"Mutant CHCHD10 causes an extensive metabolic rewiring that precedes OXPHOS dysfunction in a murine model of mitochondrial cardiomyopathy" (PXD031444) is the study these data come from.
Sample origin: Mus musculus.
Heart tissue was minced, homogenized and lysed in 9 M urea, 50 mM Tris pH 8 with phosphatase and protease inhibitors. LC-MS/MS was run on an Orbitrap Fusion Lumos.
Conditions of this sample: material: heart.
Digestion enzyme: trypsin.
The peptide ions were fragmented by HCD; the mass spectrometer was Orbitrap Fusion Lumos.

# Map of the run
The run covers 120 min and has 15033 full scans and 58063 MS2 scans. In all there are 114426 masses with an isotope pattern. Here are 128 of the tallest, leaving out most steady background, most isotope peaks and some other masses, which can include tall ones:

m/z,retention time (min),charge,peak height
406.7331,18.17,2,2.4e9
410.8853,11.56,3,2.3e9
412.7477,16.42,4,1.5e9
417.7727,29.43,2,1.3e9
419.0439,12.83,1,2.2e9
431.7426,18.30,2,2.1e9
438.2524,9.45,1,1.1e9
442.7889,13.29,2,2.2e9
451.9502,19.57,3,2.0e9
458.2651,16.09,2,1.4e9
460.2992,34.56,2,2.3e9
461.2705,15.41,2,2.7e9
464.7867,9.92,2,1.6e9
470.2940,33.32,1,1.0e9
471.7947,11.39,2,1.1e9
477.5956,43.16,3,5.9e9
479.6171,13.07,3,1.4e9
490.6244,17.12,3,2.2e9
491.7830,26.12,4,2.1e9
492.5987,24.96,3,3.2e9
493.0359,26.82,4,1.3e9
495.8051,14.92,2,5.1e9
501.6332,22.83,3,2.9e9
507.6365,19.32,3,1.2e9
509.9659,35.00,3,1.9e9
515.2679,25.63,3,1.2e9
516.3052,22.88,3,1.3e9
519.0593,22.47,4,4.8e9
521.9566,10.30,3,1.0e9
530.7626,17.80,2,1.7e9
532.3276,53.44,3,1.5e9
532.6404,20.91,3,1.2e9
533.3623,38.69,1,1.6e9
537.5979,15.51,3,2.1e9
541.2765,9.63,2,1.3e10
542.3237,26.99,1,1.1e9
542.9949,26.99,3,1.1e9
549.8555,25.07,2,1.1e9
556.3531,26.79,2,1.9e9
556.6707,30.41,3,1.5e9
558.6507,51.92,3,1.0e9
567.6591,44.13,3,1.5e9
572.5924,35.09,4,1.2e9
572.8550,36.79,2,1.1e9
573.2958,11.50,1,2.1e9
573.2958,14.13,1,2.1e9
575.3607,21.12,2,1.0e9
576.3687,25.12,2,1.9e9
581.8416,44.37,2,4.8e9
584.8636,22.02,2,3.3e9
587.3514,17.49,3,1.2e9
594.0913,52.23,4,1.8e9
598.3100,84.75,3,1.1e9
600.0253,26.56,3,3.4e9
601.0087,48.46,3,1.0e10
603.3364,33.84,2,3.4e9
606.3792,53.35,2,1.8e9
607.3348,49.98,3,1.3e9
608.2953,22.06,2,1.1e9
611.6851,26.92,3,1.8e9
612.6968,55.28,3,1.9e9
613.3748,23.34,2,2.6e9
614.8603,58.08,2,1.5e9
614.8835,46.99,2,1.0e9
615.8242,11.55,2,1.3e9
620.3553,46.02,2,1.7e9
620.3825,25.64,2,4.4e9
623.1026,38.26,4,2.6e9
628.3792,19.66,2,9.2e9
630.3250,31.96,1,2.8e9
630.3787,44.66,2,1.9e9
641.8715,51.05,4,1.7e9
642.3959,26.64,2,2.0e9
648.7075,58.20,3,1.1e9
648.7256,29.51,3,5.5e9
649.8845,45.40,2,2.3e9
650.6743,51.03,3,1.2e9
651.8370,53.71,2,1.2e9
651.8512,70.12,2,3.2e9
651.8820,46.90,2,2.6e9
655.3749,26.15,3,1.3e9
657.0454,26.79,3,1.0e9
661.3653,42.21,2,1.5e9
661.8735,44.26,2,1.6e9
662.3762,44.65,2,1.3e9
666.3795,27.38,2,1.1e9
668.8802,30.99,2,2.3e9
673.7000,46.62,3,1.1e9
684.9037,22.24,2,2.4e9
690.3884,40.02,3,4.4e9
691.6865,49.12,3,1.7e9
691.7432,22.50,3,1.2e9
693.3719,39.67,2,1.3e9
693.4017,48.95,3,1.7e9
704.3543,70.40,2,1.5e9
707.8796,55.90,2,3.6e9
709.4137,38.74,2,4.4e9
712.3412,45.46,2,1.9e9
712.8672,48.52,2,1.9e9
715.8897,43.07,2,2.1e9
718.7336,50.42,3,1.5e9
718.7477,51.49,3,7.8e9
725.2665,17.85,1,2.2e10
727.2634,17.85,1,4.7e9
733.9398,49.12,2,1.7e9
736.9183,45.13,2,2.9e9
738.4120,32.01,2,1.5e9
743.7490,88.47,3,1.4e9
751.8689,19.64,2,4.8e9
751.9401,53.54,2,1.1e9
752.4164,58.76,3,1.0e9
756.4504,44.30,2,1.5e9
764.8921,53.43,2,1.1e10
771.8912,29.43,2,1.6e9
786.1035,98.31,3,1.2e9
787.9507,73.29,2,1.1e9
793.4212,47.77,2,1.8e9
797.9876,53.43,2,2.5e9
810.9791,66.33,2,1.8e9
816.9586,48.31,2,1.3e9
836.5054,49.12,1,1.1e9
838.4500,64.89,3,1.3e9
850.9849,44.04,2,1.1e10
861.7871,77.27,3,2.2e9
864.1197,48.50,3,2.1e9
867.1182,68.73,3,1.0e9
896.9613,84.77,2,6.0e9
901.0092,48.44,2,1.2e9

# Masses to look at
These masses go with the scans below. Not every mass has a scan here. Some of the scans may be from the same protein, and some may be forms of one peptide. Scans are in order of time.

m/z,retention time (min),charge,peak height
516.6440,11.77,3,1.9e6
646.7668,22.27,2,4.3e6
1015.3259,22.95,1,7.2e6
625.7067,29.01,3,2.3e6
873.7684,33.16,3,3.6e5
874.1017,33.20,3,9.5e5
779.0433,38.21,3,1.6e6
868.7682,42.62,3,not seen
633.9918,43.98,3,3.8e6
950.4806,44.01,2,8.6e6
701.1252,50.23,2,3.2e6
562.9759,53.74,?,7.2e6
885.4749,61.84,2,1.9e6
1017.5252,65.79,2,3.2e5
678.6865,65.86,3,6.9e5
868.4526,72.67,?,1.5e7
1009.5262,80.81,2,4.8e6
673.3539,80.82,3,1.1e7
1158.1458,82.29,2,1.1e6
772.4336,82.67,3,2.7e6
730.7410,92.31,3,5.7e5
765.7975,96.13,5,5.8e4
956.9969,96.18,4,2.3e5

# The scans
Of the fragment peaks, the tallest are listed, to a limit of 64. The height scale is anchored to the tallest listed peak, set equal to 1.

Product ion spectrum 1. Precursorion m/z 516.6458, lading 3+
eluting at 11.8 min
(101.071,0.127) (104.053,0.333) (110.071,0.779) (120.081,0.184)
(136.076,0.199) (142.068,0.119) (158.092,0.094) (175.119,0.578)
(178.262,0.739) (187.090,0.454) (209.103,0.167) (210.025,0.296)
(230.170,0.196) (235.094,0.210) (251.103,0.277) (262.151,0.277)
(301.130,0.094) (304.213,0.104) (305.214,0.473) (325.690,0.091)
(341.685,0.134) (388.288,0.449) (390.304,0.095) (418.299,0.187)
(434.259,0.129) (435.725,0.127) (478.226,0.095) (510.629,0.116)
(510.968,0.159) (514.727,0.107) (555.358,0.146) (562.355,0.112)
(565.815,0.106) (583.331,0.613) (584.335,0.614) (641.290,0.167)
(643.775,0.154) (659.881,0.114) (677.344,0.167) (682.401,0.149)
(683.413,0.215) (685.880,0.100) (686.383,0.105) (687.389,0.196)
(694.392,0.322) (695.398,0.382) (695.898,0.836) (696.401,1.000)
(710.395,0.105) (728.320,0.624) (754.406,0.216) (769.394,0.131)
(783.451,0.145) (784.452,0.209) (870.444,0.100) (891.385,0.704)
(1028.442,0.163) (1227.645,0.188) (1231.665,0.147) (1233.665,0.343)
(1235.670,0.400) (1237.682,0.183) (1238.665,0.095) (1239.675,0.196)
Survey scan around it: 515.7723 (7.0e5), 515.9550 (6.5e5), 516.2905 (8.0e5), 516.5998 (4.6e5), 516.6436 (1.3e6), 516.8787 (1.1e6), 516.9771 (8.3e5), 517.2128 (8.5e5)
Ions assigned:
- 175.12: y1
- 304.21: y2(2+)
- 565.82: y6(2+)
- 418.30: b1
- 555.36: b2
- 683.41: b3
- 158.09: y1-NH3
- 390.30: a1
- 510.97: parent-NH3(3+)
- 101.07: immonium Q
- 110.07: immonium H
- 305.21: cleaved tag
Hits:
#1 [+304.2071]-IHQEEK[+304.2071]R, probability 90%

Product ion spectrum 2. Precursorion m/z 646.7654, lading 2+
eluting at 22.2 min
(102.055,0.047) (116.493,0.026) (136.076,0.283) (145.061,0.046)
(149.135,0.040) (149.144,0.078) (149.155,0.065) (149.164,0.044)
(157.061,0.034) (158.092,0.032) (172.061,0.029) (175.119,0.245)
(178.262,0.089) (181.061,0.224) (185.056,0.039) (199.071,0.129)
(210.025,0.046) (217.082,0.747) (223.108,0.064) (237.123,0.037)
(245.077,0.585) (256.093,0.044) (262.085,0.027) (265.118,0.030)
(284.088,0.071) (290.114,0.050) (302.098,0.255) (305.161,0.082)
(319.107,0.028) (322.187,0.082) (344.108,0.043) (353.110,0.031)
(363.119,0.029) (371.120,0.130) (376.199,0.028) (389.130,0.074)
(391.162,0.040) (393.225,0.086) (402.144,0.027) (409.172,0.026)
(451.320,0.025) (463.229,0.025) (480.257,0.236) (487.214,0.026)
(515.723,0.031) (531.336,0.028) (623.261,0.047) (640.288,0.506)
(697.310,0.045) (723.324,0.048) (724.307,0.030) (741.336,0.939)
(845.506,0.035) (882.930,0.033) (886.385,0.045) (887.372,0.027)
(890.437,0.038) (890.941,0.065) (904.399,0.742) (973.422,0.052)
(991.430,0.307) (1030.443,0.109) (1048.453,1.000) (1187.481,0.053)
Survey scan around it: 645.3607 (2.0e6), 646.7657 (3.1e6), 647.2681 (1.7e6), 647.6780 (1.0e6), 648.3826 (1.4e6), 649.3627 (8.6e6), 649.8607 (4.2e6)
Ions assigned:
- 175.12: y1
- 322.19: y2
- 393.23: y3
- 480.26: y4
- 640.29: y5
- 741.34: y6
- 904.40: y7
- 991.43: y8
- 1048.45: y9
- 245.08: b2
- 302.10: b3
- 389.13: b4
- 158.09: y1-NH3
- 305.16: y2-NH3
- 376.20: y3-NH3
- 463.23: y4-NH3
- 623.26: y5-NH3
- 723.32: y6-H2O
- 724.31: y6-NH3
- 886.39: y7-H2O
- 887.37: y7-NH3
- 973.42: y8-H2O
- 487.21: y8-H2O(2+)
- 1030.44: y9-H2O
- 515.72: y9-H2O(2+)
- 284.09: b3-H2O
- 371.12: b4-H2O
- 217.08: a2
- 145.06: GS internal
- 237.12: YT-CO internal
- 262.09: TC[+57.0215] internal
- 265.12: YT internal
- 319.11: C[+57.0215]SA internal
- 409.17: GSYT internal
- 102.06: immonium E
- 136.08: immonium Y
Hits:
#1 DEGSYTC[+57.0215]SAFR, probability 99%

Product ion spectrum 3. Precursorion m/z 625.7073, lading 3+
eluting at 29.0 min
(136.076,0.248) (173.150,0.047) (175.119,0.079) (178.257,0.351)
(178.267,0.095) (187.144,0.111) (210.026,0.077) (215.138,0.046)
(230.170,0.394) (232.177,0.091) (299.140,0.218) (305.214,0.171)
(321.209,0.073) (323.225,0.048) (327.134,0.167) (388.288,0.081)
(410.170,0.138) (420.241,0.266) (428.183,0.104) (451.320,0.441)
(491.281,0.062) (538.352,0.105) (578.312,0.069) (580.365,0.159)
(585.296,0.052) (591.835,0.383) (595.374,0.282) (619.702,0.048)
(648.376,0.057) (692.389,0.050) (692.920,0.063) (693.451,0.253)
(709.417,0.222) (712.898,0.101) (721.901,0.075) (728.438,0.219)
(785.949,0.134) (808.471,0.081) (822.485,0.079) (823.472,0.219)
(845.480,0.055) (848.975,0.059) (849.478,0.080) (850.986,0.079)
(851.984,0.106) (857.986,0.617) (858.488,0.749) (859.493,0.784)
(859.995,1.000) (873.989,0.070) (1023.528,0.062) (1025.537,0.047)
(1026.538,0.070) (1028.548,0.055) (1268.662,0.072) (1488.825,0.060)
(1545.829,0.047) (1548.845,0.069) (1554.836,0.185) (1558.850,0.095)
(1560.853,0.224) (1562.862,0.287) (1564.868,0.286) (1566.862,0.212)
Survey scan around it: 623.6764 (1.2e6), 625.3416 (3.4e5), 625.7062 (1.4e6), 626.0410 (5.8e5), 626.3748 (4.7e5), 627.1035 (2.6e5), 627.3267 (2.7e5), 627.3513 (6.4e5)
Ions assigned:
- 451.32: y1
- 580.37: y2
- 693.45: y3
- 808.47: y4
- 692.92: y7(2+)
- 728.44: y8(2+)
- 420.24: b1
- 491.28: b2
- 578.31: b3
- 591.84: b6(2+)
- 648.38: b7(2+)
- 712.90: b8(2+)
- 619.70: parent-H2O(3+)
- 305.21: cleaved tag
Hits:
#1 [+304.2071]-DASGK[+304.2071]DIEK[+304.2071], probability 99%

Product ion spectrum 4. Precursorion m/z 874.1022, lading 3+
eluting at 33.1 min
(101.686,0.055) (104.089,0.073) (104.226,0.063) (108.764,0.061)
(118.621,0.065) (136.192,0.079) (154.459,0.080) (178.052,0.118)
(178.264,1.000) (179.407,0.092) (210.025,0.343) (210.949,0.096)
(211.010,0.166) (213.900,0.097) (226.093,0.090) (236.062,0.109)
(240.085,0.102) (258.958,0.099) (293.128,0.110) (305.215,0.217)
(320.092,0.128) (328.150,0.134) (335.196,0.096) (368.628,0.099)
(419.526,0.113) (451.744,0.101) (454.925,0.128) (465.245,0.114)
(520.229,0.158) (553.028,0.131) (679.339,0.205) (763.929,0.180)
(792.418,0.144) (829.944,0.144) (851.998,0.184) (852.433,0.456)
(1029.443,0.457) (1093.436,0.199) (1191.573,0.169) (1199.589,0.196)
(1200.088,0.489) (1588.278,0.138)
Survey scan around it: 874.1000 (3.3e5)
Ions assigned:
- 520.23: y4
- 1093.44: y9
- 465.25: b1
- 679.34: b3
- 792.42: b4
- 763.93: b8(2+)
- 1029.44: y9-CH4SO
- 852.43: parent-CH4SO(3+)
- 305.22: cleaved tag
Hits:
#1 [+304.2071]-C[+57.0215]VDLQSSK[+304.2071]PAEM[+15.9949]EAC[+57.0215]NR as its M+1 isotope, probability 75%
#2 [+304.2071]-C[+57.0215]VDLQSSK[+304.2071]P[+15.9949]AEMEAC[+57.0215]NR as its M+1 isotope, probability 5%
These differ only in where the modification sits.

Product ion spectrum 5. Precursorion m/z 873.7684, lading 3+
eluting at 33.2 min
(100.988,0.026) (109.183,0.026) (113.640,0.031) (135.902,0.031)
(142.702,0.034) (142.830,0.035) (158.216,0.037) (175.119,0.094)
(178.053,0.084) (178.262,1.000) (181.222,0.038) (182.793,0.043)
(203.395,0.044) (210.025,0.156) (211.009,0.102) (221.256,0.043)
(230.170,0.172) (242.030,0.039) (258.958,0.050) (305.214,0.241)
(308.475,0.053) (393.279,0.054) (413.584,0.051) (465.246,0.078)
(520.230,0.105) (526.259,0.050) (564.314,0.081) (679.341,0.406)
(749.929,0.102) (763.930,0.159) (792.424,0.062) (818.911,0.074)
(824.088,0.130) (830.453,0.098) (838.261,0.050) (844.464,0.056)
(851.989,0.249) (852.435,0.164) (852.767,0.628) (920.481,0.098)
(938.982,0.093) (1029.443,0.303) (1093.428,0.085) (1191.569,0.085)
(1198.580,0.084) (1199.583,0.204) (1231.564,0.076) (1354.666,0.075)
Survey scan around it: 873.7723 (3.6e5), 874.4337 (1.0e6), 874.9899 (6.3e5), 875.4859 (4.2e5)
Ions assigned:
- 175.12: y1
- 520.23: y4
- 465.25: b1
- 564.31: b2
- 679.34: b3
- 792.42: b4
- 920.48: b5
- 763.93: b8(2+)
- 1029.44: y9-CH4SO
- 852.44: parent-CH4SO(3+)
- 305.21: cleaved tag
Hits:
#1 [+304.2071]-C[+57.0215]VDLQSSK[+304.2071]PAEM[+15.9949]EAC[+57.0215]NR, probability 99%

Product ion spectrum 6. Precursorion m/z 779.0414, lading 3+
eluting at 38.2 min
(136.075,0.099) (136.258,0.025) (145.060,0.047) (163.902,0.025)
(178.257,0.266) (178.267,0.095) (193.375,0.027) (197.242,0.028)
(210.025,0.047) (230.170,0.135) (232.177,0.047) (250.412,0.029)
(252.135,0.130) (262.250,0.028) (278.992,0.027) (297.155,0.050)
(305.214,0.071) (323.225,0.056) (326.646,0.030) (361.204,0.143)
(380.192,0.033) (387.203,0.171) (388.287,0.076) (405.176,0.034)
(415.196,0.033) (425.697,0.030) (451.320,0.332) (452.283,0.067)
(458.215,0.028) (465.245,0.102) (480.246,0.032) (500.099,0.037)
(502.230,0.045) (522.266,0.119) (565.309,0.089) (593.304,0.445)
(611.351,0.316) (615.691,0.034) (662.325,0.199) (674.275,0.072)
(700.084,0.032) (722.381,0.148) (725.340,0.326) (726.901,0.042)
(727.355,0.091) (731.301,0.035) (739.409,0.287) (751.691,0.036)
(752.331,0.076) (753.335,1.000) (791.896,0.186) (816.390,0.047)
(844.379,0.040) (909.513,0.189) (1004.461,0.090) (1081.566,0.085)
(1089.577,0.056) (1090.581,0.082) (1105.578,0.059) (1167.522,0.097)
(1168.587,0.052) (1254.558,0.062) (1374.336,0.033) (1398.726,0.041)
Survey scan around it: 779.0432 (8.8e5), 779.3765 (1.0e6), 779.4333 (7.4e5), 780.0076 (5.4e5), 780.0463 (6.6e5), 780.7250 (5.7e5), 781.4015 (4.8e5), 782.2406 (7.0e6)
Ions assigned:
- 451.32: y1
- 611.35: y2
- 739.41: y3
- 909.51: y5
- 1081.57: y7
- 1168.59: y8
- 791.90: y12(2+)
- 465.25: b1
- 522.27: b2
- 593.30: b3
- 753.34: b4
- 1004.46: b7
- 1167.52: b8
- 1254.56: b9
- 722.38: y3-NH3
- 565.31: a3
- 725.34: a4
- 145.06: SG internal
- 252.14: PPG internal
- 405.18: PGYS internal
- 415.20: PPGY internal
- 502.23: PPGYS internal
- 136.08: immonium Y
- 305.21: cleaved tag
Hits:
#1 [+304.2071]-C[+57.0215]GAC[+57.0215]PPGYSGN[+0.9840]GIQC[+57.0215]K[+304.2071], probability 98%

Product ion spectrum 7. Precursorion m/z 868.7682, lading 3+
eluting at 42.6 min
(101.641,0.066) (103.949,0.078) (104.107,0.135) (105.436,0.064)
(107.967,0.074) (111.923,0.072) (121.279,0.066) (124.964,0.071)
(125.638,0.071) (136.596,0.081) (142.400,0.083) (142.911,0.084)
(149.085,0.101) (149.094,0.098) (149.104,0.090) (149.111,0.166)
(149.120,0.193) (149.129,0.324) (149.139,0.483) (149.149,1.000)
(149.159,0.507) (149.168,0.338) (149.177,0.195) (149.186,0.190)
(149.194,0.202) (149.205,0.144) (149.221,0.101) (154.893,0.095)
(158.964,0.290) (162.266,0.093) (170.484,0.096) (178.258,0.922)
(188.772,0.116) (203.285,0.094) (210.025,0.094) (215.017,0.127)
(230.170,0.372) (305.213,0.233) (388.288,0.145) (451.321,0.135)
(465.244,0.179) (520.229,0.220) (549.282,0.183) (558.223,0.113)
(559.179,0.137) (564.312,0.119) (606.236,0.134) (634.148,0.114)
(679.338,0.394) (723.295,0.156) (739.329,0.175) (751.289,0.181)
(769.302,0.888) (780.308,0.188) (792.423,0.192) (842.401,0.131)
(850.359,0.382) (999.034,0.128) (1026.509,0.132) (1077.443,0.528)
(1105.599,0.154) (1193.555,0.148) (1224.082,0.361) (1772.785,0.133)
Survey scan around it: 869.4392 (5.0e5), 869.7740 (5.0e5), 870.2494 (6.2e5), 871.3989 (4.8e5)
Ions assigned:
- 520.23: y4
- 780.31: y6
- 1077.44: y9
- 842.40: y12(2+)
- 465.24: b1
- 564.31: b2
- 679.34: b3
- 792.42: b4
- 305.21: cleaved tag
Hits:
#1 [+304.2071]-C[+57.0215]VDLQSSK[+304.2071]PAEMEAC[+57.0215]NR as its M+1 isotope, probability 90%

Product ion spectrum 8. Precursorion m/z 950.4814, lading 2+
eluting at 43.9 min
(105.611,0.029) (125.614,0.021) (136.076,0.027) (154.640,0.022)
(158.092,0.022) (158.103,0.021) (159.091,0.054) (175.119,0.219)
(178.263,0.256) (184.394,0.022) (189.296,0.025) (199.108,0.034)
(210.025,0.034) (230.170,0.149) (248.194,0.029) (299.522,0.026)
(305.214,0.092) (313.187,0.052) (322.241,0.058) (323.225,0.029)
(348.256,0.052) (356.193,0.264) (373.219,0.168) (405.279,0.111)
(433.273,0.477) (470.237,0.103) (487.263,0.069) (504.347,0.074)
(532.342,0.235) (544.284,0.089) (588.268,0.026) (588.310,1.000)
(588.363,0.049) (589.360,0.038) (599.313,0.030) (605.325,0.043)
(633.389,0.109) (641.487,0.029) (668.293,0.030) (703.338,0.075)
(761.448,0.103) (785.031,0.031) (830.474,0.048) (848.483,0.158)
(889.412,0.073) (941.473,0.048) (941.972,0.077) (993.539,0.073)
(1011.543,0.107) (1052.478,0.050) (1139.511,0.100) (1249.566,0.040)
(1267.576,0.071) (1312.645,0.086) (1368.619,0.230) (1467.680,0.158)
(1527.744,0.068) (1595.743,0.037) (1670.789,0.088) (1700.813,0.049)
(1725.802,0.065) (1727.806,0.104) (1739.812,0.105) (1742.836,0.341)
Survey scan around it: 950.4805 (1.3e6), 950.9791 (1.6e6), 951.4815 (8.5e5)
Ions assigned:
- 175.12: y1
- 373.22: y3
- 487.26: y4
- 588.31: y5
- 703.34: y6
- 889.41: y7
- 1052.48: y8
- 1139.51: y9
- 1267.58: y10
- 1368.62: y11
- 1467.68: y12
- 433.27: b1
- 532.34: b2
- 633.39: b3
- 761.45: b4
- 848.48: b5
- 1011.54: b6
- 1312.65: b8
- 1527.74: b10
- 158.09: y1-NH3
- 356.19: y3-NH3
- 470.24: y4-NH3
- 1249.57: y10-H2O
- 830.47: b5-H2O
- 993.54: b6-H2O
- 405.28: a1
- 504.35: a2
- 941.47: parent-H2O(2+)
- 941.97: parent-NH3(2+)
- 199.11: PT internal
- 136.08: immonium Y
- 159.09: immonium W
- 305.21: cleaved tag
Hits:
#1 [+304.2071]-QVTQSYWDTNPTR, probability 99%

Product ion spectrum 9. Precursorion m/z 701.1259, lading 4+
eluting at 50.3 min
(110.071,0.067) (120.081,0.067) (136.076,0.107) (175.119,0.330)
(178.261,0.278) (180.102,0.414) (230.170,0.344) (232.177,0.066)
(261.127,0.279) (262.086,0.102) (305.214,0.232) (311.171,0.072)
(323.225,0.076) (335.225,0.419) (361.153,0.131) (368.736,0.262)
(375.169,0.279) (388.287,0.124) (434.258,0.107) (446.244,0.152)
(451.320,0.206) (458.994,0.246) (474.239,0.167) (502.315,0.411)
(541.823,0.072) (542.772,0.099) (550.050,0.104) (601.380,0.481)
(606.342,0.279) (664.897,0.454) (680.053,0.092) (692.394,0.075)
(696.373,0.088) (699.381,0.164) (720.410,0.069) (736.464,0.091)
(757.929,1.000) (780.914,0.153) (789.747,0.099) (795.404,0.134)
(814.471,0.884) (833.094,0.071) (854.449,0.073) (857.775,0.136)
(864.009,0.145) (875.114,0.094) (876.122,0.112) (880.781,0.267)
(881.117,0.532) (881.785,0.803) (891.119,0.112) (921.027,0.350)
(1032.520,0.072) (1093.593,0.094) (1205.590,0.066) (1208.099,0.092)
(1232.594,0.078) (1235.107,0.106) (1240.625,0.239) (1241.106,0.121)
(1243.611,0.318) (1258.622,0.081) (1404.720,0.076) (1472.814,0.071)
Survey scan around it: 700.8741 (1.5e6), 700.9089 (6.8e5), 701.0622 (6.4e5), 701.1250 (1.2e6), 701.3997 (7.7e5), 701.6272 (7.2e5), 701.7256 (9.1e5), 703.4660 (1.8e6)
Ions assigned:
- 175.12: y1
- 736.46: y3
- 368.74: y3(2+)
- 1093.59: y7
- 795.40: y10(2+)
- 789.75: y14(3+)
- 434.26: b1
- 541.82: b4(2+)
- 606.34: b5(2+)
- 699.38: b6(2+)
- 780.91: b7(2+)
- 854.45: b8(2+)
- 876.12: b14(3+)
- 696.37: parent-H2O(4+)
- 120.08: immonium F
- 136.08: immonium Y
- 305.21: cleaved tag
Hits:
#1 [+304.2071]-ESEK[+304.2071]EWYFGNADK[+304.2071]ER as its M+1 isotope, probability 99%

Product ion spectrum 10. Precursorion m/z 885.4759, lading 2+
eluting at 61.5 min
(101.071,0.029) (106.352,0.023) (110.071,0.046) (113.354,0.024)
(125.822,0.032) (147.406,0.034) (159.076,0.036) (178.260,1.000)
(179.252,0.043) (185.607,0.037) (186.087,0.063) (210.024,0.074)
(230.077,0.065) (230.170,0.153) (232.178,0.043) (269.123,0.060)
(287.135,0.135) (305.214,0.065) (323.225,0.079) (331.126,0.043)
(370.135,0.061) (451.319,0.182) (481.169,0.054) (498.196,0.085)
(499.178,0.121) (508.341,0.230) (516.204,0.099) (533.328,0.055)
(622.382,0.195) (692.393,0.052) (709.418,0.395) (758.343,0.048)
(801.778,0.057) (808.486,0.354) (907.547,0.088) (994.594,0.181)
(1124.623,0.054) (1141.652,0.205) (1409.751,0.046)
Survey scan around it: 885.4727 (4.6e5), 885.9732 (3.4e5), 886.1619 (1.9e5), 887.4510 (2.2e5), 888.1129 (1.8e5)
Ions assigned:
- 451.32: y1
- 508.34: y2
- 622.38: y3
- 709.42: y4
- 808.49: y5
- 907.55: y6
- 994.59: y7
- 1141.65: y8
- 230.08: b2
- 331.13: b3
- 516.20: b5
- 692.39: y4-NH3
- 1124.62: y8-NH3
- 370.14: b4-H2O
- 498.20: b5-H2O
- 499.18: b5-NH3
- 758.34: b7-H2O
- 159.08: TG internal
- 186.09: GQ internal
- 269.12: TGQ-H2O internal
- 287.14: TGQ internal
- 101.07: immonium Q
- 305.21: cleaved tag
Hits:
#1 DNTGQIFSVVSNGK[+304.2071], probability 99%

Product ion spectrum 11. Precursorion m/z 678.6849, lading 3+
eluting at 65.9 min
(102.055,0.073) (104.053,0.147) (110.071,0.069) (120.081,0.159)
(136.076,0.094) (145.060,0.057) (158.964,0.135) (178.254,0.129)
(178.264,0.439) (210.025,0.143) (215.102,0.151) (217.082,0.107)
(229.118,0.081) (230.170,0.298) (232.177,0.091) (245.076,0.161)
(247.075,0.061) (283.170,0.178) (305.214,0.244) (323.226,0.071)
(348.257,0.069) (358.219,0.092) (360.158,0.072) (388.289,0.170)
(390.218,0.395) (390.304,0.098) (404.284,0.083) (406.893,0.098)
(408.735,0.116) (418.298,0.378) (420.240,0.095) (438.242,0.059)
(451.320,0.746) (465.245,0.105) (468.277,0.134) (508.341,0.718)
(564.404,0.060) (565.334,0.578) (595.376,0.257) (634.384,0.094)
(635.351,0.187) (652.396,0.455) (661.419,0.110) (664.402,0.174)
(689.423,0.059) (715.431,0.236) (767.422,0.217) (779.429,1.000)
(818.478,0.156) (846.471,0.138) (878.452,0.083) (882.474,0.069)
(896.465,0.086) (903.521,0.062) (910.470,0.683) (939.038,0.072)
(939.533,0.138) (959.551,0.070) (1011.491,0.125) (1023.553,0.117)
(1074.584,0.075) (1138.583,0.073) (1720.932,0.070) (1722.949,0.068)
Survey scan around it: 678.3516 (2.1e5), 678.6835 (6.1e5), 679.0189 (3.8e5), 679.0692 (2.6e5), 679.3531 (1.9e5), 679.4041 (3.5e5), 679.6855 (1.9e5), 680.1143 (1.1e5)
Ions assigned:
- 451.32: y1
- 508.34: y2
- 595.38: y3
- 652.40: y4
- 767.42: y5
- 896.47: y6
- 1011.49: y7
- 418.30: b1
- 565.33: b2
- 664.40: b3
- 779.43: b4
- 910.47: b5
- 1023.55: b6
- 1138.58: b7
- 634.38: y4-H2O
- 878.45: y6-H2O
- 715.43: b4-CH4SO
- 846.47: b5-CH4SO
- 959.55: b6-CH4SO
- 1074.58: b7-CH4SO
- 390.30: a1
- 882.47: a5
- 145.06: GS internal
- 215.10: VD internal
- 217.08: DE-CO internal
- 229.12: LD internal
- 245.08: DE internal
- 247.08: DM internal
- 360.16: DML internal
- 102.06: immonium E
- 104.05: immonium M
- 305.21: cleaved tag
Hits:
#1 [+304.2071]-IM[+15.9949]VDMLDEDGSGK[+304.2071], probability 99%

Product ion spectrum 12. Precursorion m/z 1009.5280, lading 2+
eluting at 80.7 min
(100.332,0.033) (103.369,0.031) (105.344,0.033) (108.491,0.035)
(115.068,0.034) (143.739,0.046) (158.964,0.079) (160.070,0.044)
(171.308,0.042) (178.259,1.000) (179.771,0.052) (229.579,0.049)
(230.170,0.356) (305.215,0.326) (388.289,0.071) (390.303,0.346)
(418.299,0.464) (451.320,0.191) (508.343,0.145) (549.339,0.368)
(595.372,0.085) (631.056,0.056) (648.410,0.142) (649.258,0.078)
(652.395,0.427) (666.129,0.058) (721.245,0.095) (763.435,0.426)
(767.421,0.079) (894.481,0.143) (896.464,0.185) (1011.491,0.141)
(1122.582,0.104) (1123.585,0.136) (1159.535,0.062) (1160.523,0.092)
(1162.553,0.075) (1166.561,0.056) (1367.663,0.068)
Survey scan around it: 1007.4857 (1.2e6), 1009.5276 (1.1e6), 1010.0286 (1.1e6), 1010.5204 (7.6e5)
Against scan 11, the neutral mass is about 15.99 Da lighter. The peaks in common include scan 11's b1, y1, y2, y3, y4, y5, y6 and y7. Moved by the same mass: that scan's b2 to 549.34, b3 to 648.41, b4 to 763.44, b5 to 894.48, b7 to 1122.58.
Ions assigned:
- 451.32: y1
- 508.34: y2
- 595.37: y3
- 652.40: y4
- 767.42: y5
- 896.46: y6
- 1011.49: y7
- 418.30: b1
- 549.34: b2
- 648.41: b3
- 763.44: b4
- 894.48: b5
- 1122.58: b7
- 390.30: a1
- 305.22: cleaved tag
- 1123.59: b7+i
Hits:
#1 [+304.2071]-IMVDMLDEDGSGK[+304.2071], probability 99%

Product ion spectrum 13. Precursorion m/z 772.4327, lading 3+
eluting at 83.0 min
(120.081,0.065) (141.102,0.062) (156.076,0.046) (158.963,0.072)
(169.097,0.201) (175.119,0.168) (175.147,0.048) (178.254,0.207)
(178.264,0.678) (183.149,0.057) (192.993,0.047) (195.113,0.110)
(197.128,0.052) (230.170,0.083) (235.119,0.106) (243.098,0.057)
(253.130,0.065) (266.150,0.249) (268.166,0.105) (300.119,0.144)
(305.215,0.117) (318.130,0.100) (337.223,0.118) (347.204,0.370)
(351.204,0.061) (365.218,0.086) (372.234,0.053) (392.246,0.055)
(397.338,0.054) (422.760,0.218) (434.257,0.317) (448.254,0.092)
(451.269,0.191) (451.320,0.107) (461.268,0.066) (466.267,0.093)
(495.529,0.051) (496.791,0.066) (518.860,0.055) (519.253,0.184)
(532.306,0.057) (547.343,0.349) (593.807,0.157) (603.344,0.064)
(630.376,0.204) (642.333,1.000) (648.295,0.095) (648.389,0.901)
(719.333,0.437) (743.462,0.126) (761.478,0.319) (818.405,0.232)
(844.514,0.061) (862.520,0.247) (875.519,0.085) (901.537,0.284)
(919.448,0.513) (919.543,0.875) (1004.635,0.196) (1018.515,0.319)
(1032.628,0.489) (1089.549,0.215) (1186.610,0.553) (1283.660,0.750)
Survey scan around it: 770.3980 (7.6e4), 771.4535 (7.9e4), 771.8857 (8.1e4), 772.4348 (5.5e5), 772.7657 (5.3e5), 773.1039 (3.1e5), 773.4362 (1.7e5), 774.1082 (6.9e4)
Ions assigned:
- 175.12: y1
- 347.20: y3
- 519.25: y5
- 648.30: y6
- 719.33: y7
- 818.41: y8
- 919.45: y9
- 1018.52: y10
- 1089.55: y11
- 1186.61: y12
- 593.81: y12(2+)
- 1283.66: y13
- 642.33: y13(2+)
- 434.26: b1
- 547.34: b2
- 648.39: b3
- 761.48: b4
- 862.52: b5
- 919.54: b6
- 1032.63: b7
- 630.38: b3-H2O
- 743.46: b4-H2O
- 844.51: b5-H2O
- 901.54: b6-H2O
- 1004.64: a7
- 141.10: PA-CO internal
- 169.10: PA internal
- 195.11: PP internal
- 266.15: PPA internal
- 268.17: GLP internal
- 365.22: GLPP internal
- 466.27: PPAVT internal
- 305.22: cleaved tag
Hits:
#1 [+304.2071]-ELTITGLPPAVTVAEGDTAR, probability 99%

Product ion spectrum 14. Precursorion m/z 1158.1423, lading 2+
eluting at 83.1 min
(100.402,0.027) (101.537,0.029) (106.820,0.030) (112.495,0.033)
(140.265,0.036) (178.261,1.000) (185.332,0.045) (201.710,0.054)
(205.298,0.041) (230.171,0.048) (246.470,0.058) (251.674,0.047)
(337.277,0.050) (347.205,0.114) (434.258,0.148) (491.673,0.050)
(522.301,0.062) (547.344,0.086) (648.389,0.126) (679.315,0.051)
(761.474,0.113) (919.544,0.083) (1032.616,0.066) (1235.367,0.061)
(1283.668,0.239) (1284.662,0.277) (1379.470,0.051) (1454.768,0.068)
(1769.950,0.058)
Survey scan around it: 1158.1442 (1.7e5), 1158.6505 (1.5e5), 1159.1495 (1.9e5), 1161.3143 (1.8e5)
The same neutral mass as scan 13, at another charge and at about the same time. Recurring here: scan 13's b1, b2, b3, b4, b6, y3 and y13.
Ions assigned:
- 347.21: y3
- 1283.67: y13
- 434.26: b1
- 547.34: b2
- 648.39: b3
- 761.47: b4
- 919.54: b6
- 1284.66: y13+i
Hits:
#1 [+304.2071]-ELTITGLPPAVTVAEGDTAR, probability 90%

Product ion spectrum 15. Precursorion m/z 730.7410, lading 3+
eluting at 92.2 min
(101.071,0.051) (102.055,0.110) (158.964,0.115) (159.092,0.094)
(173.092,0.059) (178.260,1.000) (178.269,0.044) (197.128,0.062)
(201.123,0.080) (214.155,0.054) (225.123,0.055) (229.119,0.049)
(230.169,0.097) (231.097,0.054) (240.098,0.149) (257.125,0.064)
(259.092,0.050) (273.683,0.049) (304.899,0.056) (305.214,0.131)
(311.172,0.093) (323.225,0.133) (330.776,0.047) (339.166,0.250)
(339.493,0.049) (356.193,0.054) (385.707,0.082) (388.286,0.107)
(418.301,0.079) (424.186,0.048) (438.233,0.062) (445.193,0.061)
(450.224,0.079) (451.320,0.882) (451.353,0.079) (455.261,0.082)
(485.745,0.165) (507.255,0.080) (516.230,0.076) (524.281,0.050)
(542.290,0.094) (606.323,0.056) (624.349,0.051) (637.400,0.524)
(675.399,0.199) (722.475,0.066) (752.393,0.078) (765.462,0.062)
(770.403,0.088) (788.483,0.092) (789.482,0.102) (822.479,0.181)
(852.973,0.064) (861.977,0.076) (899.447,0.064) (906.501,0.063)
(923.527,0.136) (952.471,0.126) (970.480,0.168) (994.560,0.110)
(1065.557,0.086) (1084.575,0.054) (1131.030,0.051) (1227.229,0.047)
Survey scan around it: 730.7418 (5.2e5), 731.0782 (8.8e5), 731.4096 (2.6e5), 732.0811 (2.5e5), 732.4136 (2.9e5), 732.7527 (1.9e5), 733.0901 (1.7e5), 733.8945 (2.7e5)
Ions assigned:
- 451.32: y1
- 637.40: y2
- 765.46: y3
- 822.48: y4
- 923.53: y5
- 994.56: y6
- 257.13: b2
- 356.19: b3
- 455.26: b4
- 542.29: b5
- 770.40: b7
- 899.45: b8
- 970.48: b9
- 906.50: y5-NH3
- 240.10: b2-NH3
- 339.17: b3-NH3
- 438.23: b4-NH3
- 524.28: b5-H2O
- 752.39: b7-H2O
- 952.47: b9-H2O
- 1065.56: b10-H2O
- 101.07: a1
- 173.09: AT internal
- 201.12: VE-CO internal
- 229.12: VE internal
- 231.10: EE-CO internal
- 259.09: EE internal
- 445.19: SVEE internal
- 102.06: immonium E
- 159.09: immonium W
- 305.21: cleaved tag
Hits:
#1 QQVVSVEEALLATGQWK[+304.2071], probability 99%

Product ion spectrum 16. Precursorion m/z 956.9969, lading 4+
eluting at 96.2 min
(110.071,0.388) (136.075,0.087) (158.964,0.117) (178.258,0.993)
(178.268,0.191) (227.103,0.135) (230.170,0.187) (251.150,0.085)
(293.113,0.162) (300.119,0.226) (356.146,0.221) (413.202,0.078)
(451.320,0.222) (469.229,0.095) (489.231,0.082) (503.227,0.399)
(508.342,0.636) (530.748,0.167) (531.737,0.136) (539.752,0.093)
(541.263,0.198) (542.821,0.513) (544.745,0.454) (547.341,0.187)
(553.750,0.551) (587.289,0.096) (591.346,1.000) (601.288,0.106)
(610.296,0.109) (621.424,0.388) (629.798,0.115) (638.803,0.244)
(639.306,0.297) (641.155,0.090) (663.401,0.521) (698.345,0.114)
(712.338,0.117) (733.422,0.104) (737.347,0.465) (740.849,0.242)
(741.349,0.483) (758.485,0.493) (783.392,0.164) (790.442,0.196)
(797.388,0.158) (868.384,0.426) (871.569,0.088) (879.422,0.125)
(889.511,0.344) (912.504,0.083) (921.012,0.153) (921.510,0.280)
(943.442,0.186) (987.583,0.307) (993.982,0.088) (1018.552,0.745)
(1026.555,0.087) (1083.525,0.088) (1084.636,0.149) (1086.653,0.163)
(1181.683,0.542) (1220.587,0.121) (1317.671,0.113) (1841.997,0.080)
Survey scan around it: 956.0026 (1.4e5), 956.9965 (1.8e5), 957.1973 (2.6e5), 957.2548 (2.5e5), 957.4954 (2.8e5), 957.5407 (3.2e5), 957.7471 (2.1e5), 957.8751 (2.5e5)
Ions assigned:
- 451.32: y1
- 508.34: y2
- 621.42: y3
- 758.49: y4
- 871.57: y5
- 1086.65: y7
- 921.01: y14(2+)
- 737.35: b4
- 868.38: b5
- 503.23: b6(2+)
- 553.75: b7(2+)
- 610.30: b8(2+)
- 638.80: b9(2+)
- 712.34: b10(2+)
- 740.85: b11(2+)
- 797.39: b12(2+)
- 943.44: b14(2+)
- 912.50: y14-NH3(2+)
- 1026.56: y16-NH3(2+)
- 544.75: b7-H2O(2+)
- 601.29: b8-H2O(2+)
- 629.80: b9-H2O(2+)
- 356.15: PEE internal
- 469.23: PEEL internal
- 489.23: YEVP internal
- 110.07: immonium H
- 136.08: immonium Y
- 639.31: b9(2+)+i
- 921.51: y14(2+)+i
Hits:
#1 [+304.2071]-MGEDMHTIGFGIYEVPEELTGQTNIHLGK[+304.2071], probability 99%

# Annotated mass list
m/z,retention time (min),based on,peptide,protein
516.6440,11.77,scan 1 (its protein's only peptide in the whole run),[+304.2071]-IHQEEK[+304.2071]R,Septin8 (rests on one peptide)
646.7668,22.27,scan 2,DEGSYTC[+57.0215]SAFR,Papln
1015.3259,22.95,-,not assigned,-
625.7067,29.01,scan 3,[+304.2071]-DASGK[+304.2071]DIEK[+304.2071],Trappc8
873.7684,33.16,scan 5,[+304.2071]-C[+57.0215]VDLQSSK[+304.2071]PAEM[+15.9949]EAC[+57.0215]NR,Papln
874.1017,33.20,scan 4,[+304.2071]-C[+57.0215]VDLQSSK[+304.2071]PAEM[+15.9949]EAC[+57.0215]NR as its M+1 isotope (uncertain),"Papln, if the peptide is right"
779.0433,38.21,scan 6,[+304.2071]-C[+57.0215]GAC[+57.0215]PPGYSGN[+0.9840]GIQC[+57.0215]K[+304.2071],Thbs1
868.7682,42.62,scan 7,[+304.2071]-C[+57.0215]VDLQSSK[+304.2071]PAEMEAC[+57.0215]NR as its M+1 isotope,Papln
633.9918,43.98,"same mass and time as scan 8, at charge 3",[+304.2071]-QVTQSYWDTNPTR,Thbs1
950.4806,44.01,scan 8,[+304.2071]-QVTQSYWDTNPTR,Thbs1
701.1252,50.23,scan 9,[+304.2071]-ESEK[+304.2071]EWYFGNADK[+304.2071]ER as its M+1 isotope,Dnajc13
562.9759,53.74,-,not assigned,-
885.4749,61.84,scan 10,DNTGQIFSVVSNGK[+304.2071],Thbs1
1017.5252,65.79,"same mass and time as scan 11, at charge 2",[+304.2071]-IM[+15.9949]VDMLDEDGSGK[+304.2071],Capn2
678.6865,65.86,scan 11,[+304.2071]-IM[+15.9949]VDMLDEDGSGK[+304.2071],Capn2
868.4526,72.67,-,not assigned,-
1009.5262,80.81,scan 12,[+304.2071]-IMVDMLDEDGSGK[+304.2071],Capn2
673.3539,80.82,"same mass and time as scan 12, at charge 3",[+304.2071]-IMVDMLDEDGSGK[+304.2071],Capn2
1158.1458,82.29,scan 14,[+304.2071]-ELTITGLPPAVTVAEGDTAR,Papln
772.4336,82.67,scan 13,[+304.2071]-ELTITGLPPAVTVAEGDTAR,Papln
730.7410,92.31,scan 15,QQVVSVEEALLATGQWK[+304.2071],Thbs1
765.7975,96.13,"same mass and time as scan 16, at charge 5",[+304.2071]-MGEDMHTIGFGIYEVPEELTGQTNIHLGK[+304.2071],Capn2
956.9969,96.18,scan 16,[+304.2071]-MGEDMHTIGFGIYEVPEELTGQTNIHLGK[+304.2071],Capn2

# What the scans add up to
- Scans 2, 5, 7, 13 and 14: 3 peptides of Papilin (Papln, Q9EPX2). These scans cover residues 520-536, 1132-1151 and 1196-1206 of its 1280 residues. Scan 4 may belong here too.
- Scans 6, 8, 10 and 15: 4 peptides of Thrombospondin-1 (Thbs1, P35441). These scans cover residues 111-124, 138-154, 572-587 and 1042-1054 of its 1170 residues.
- Scans 11, 12 and 16: 2 peptides of Calpain-2 catalytic subunit (Capn2, O08529). These scans cover residues 422-450 and 579-591 of its 700 residues.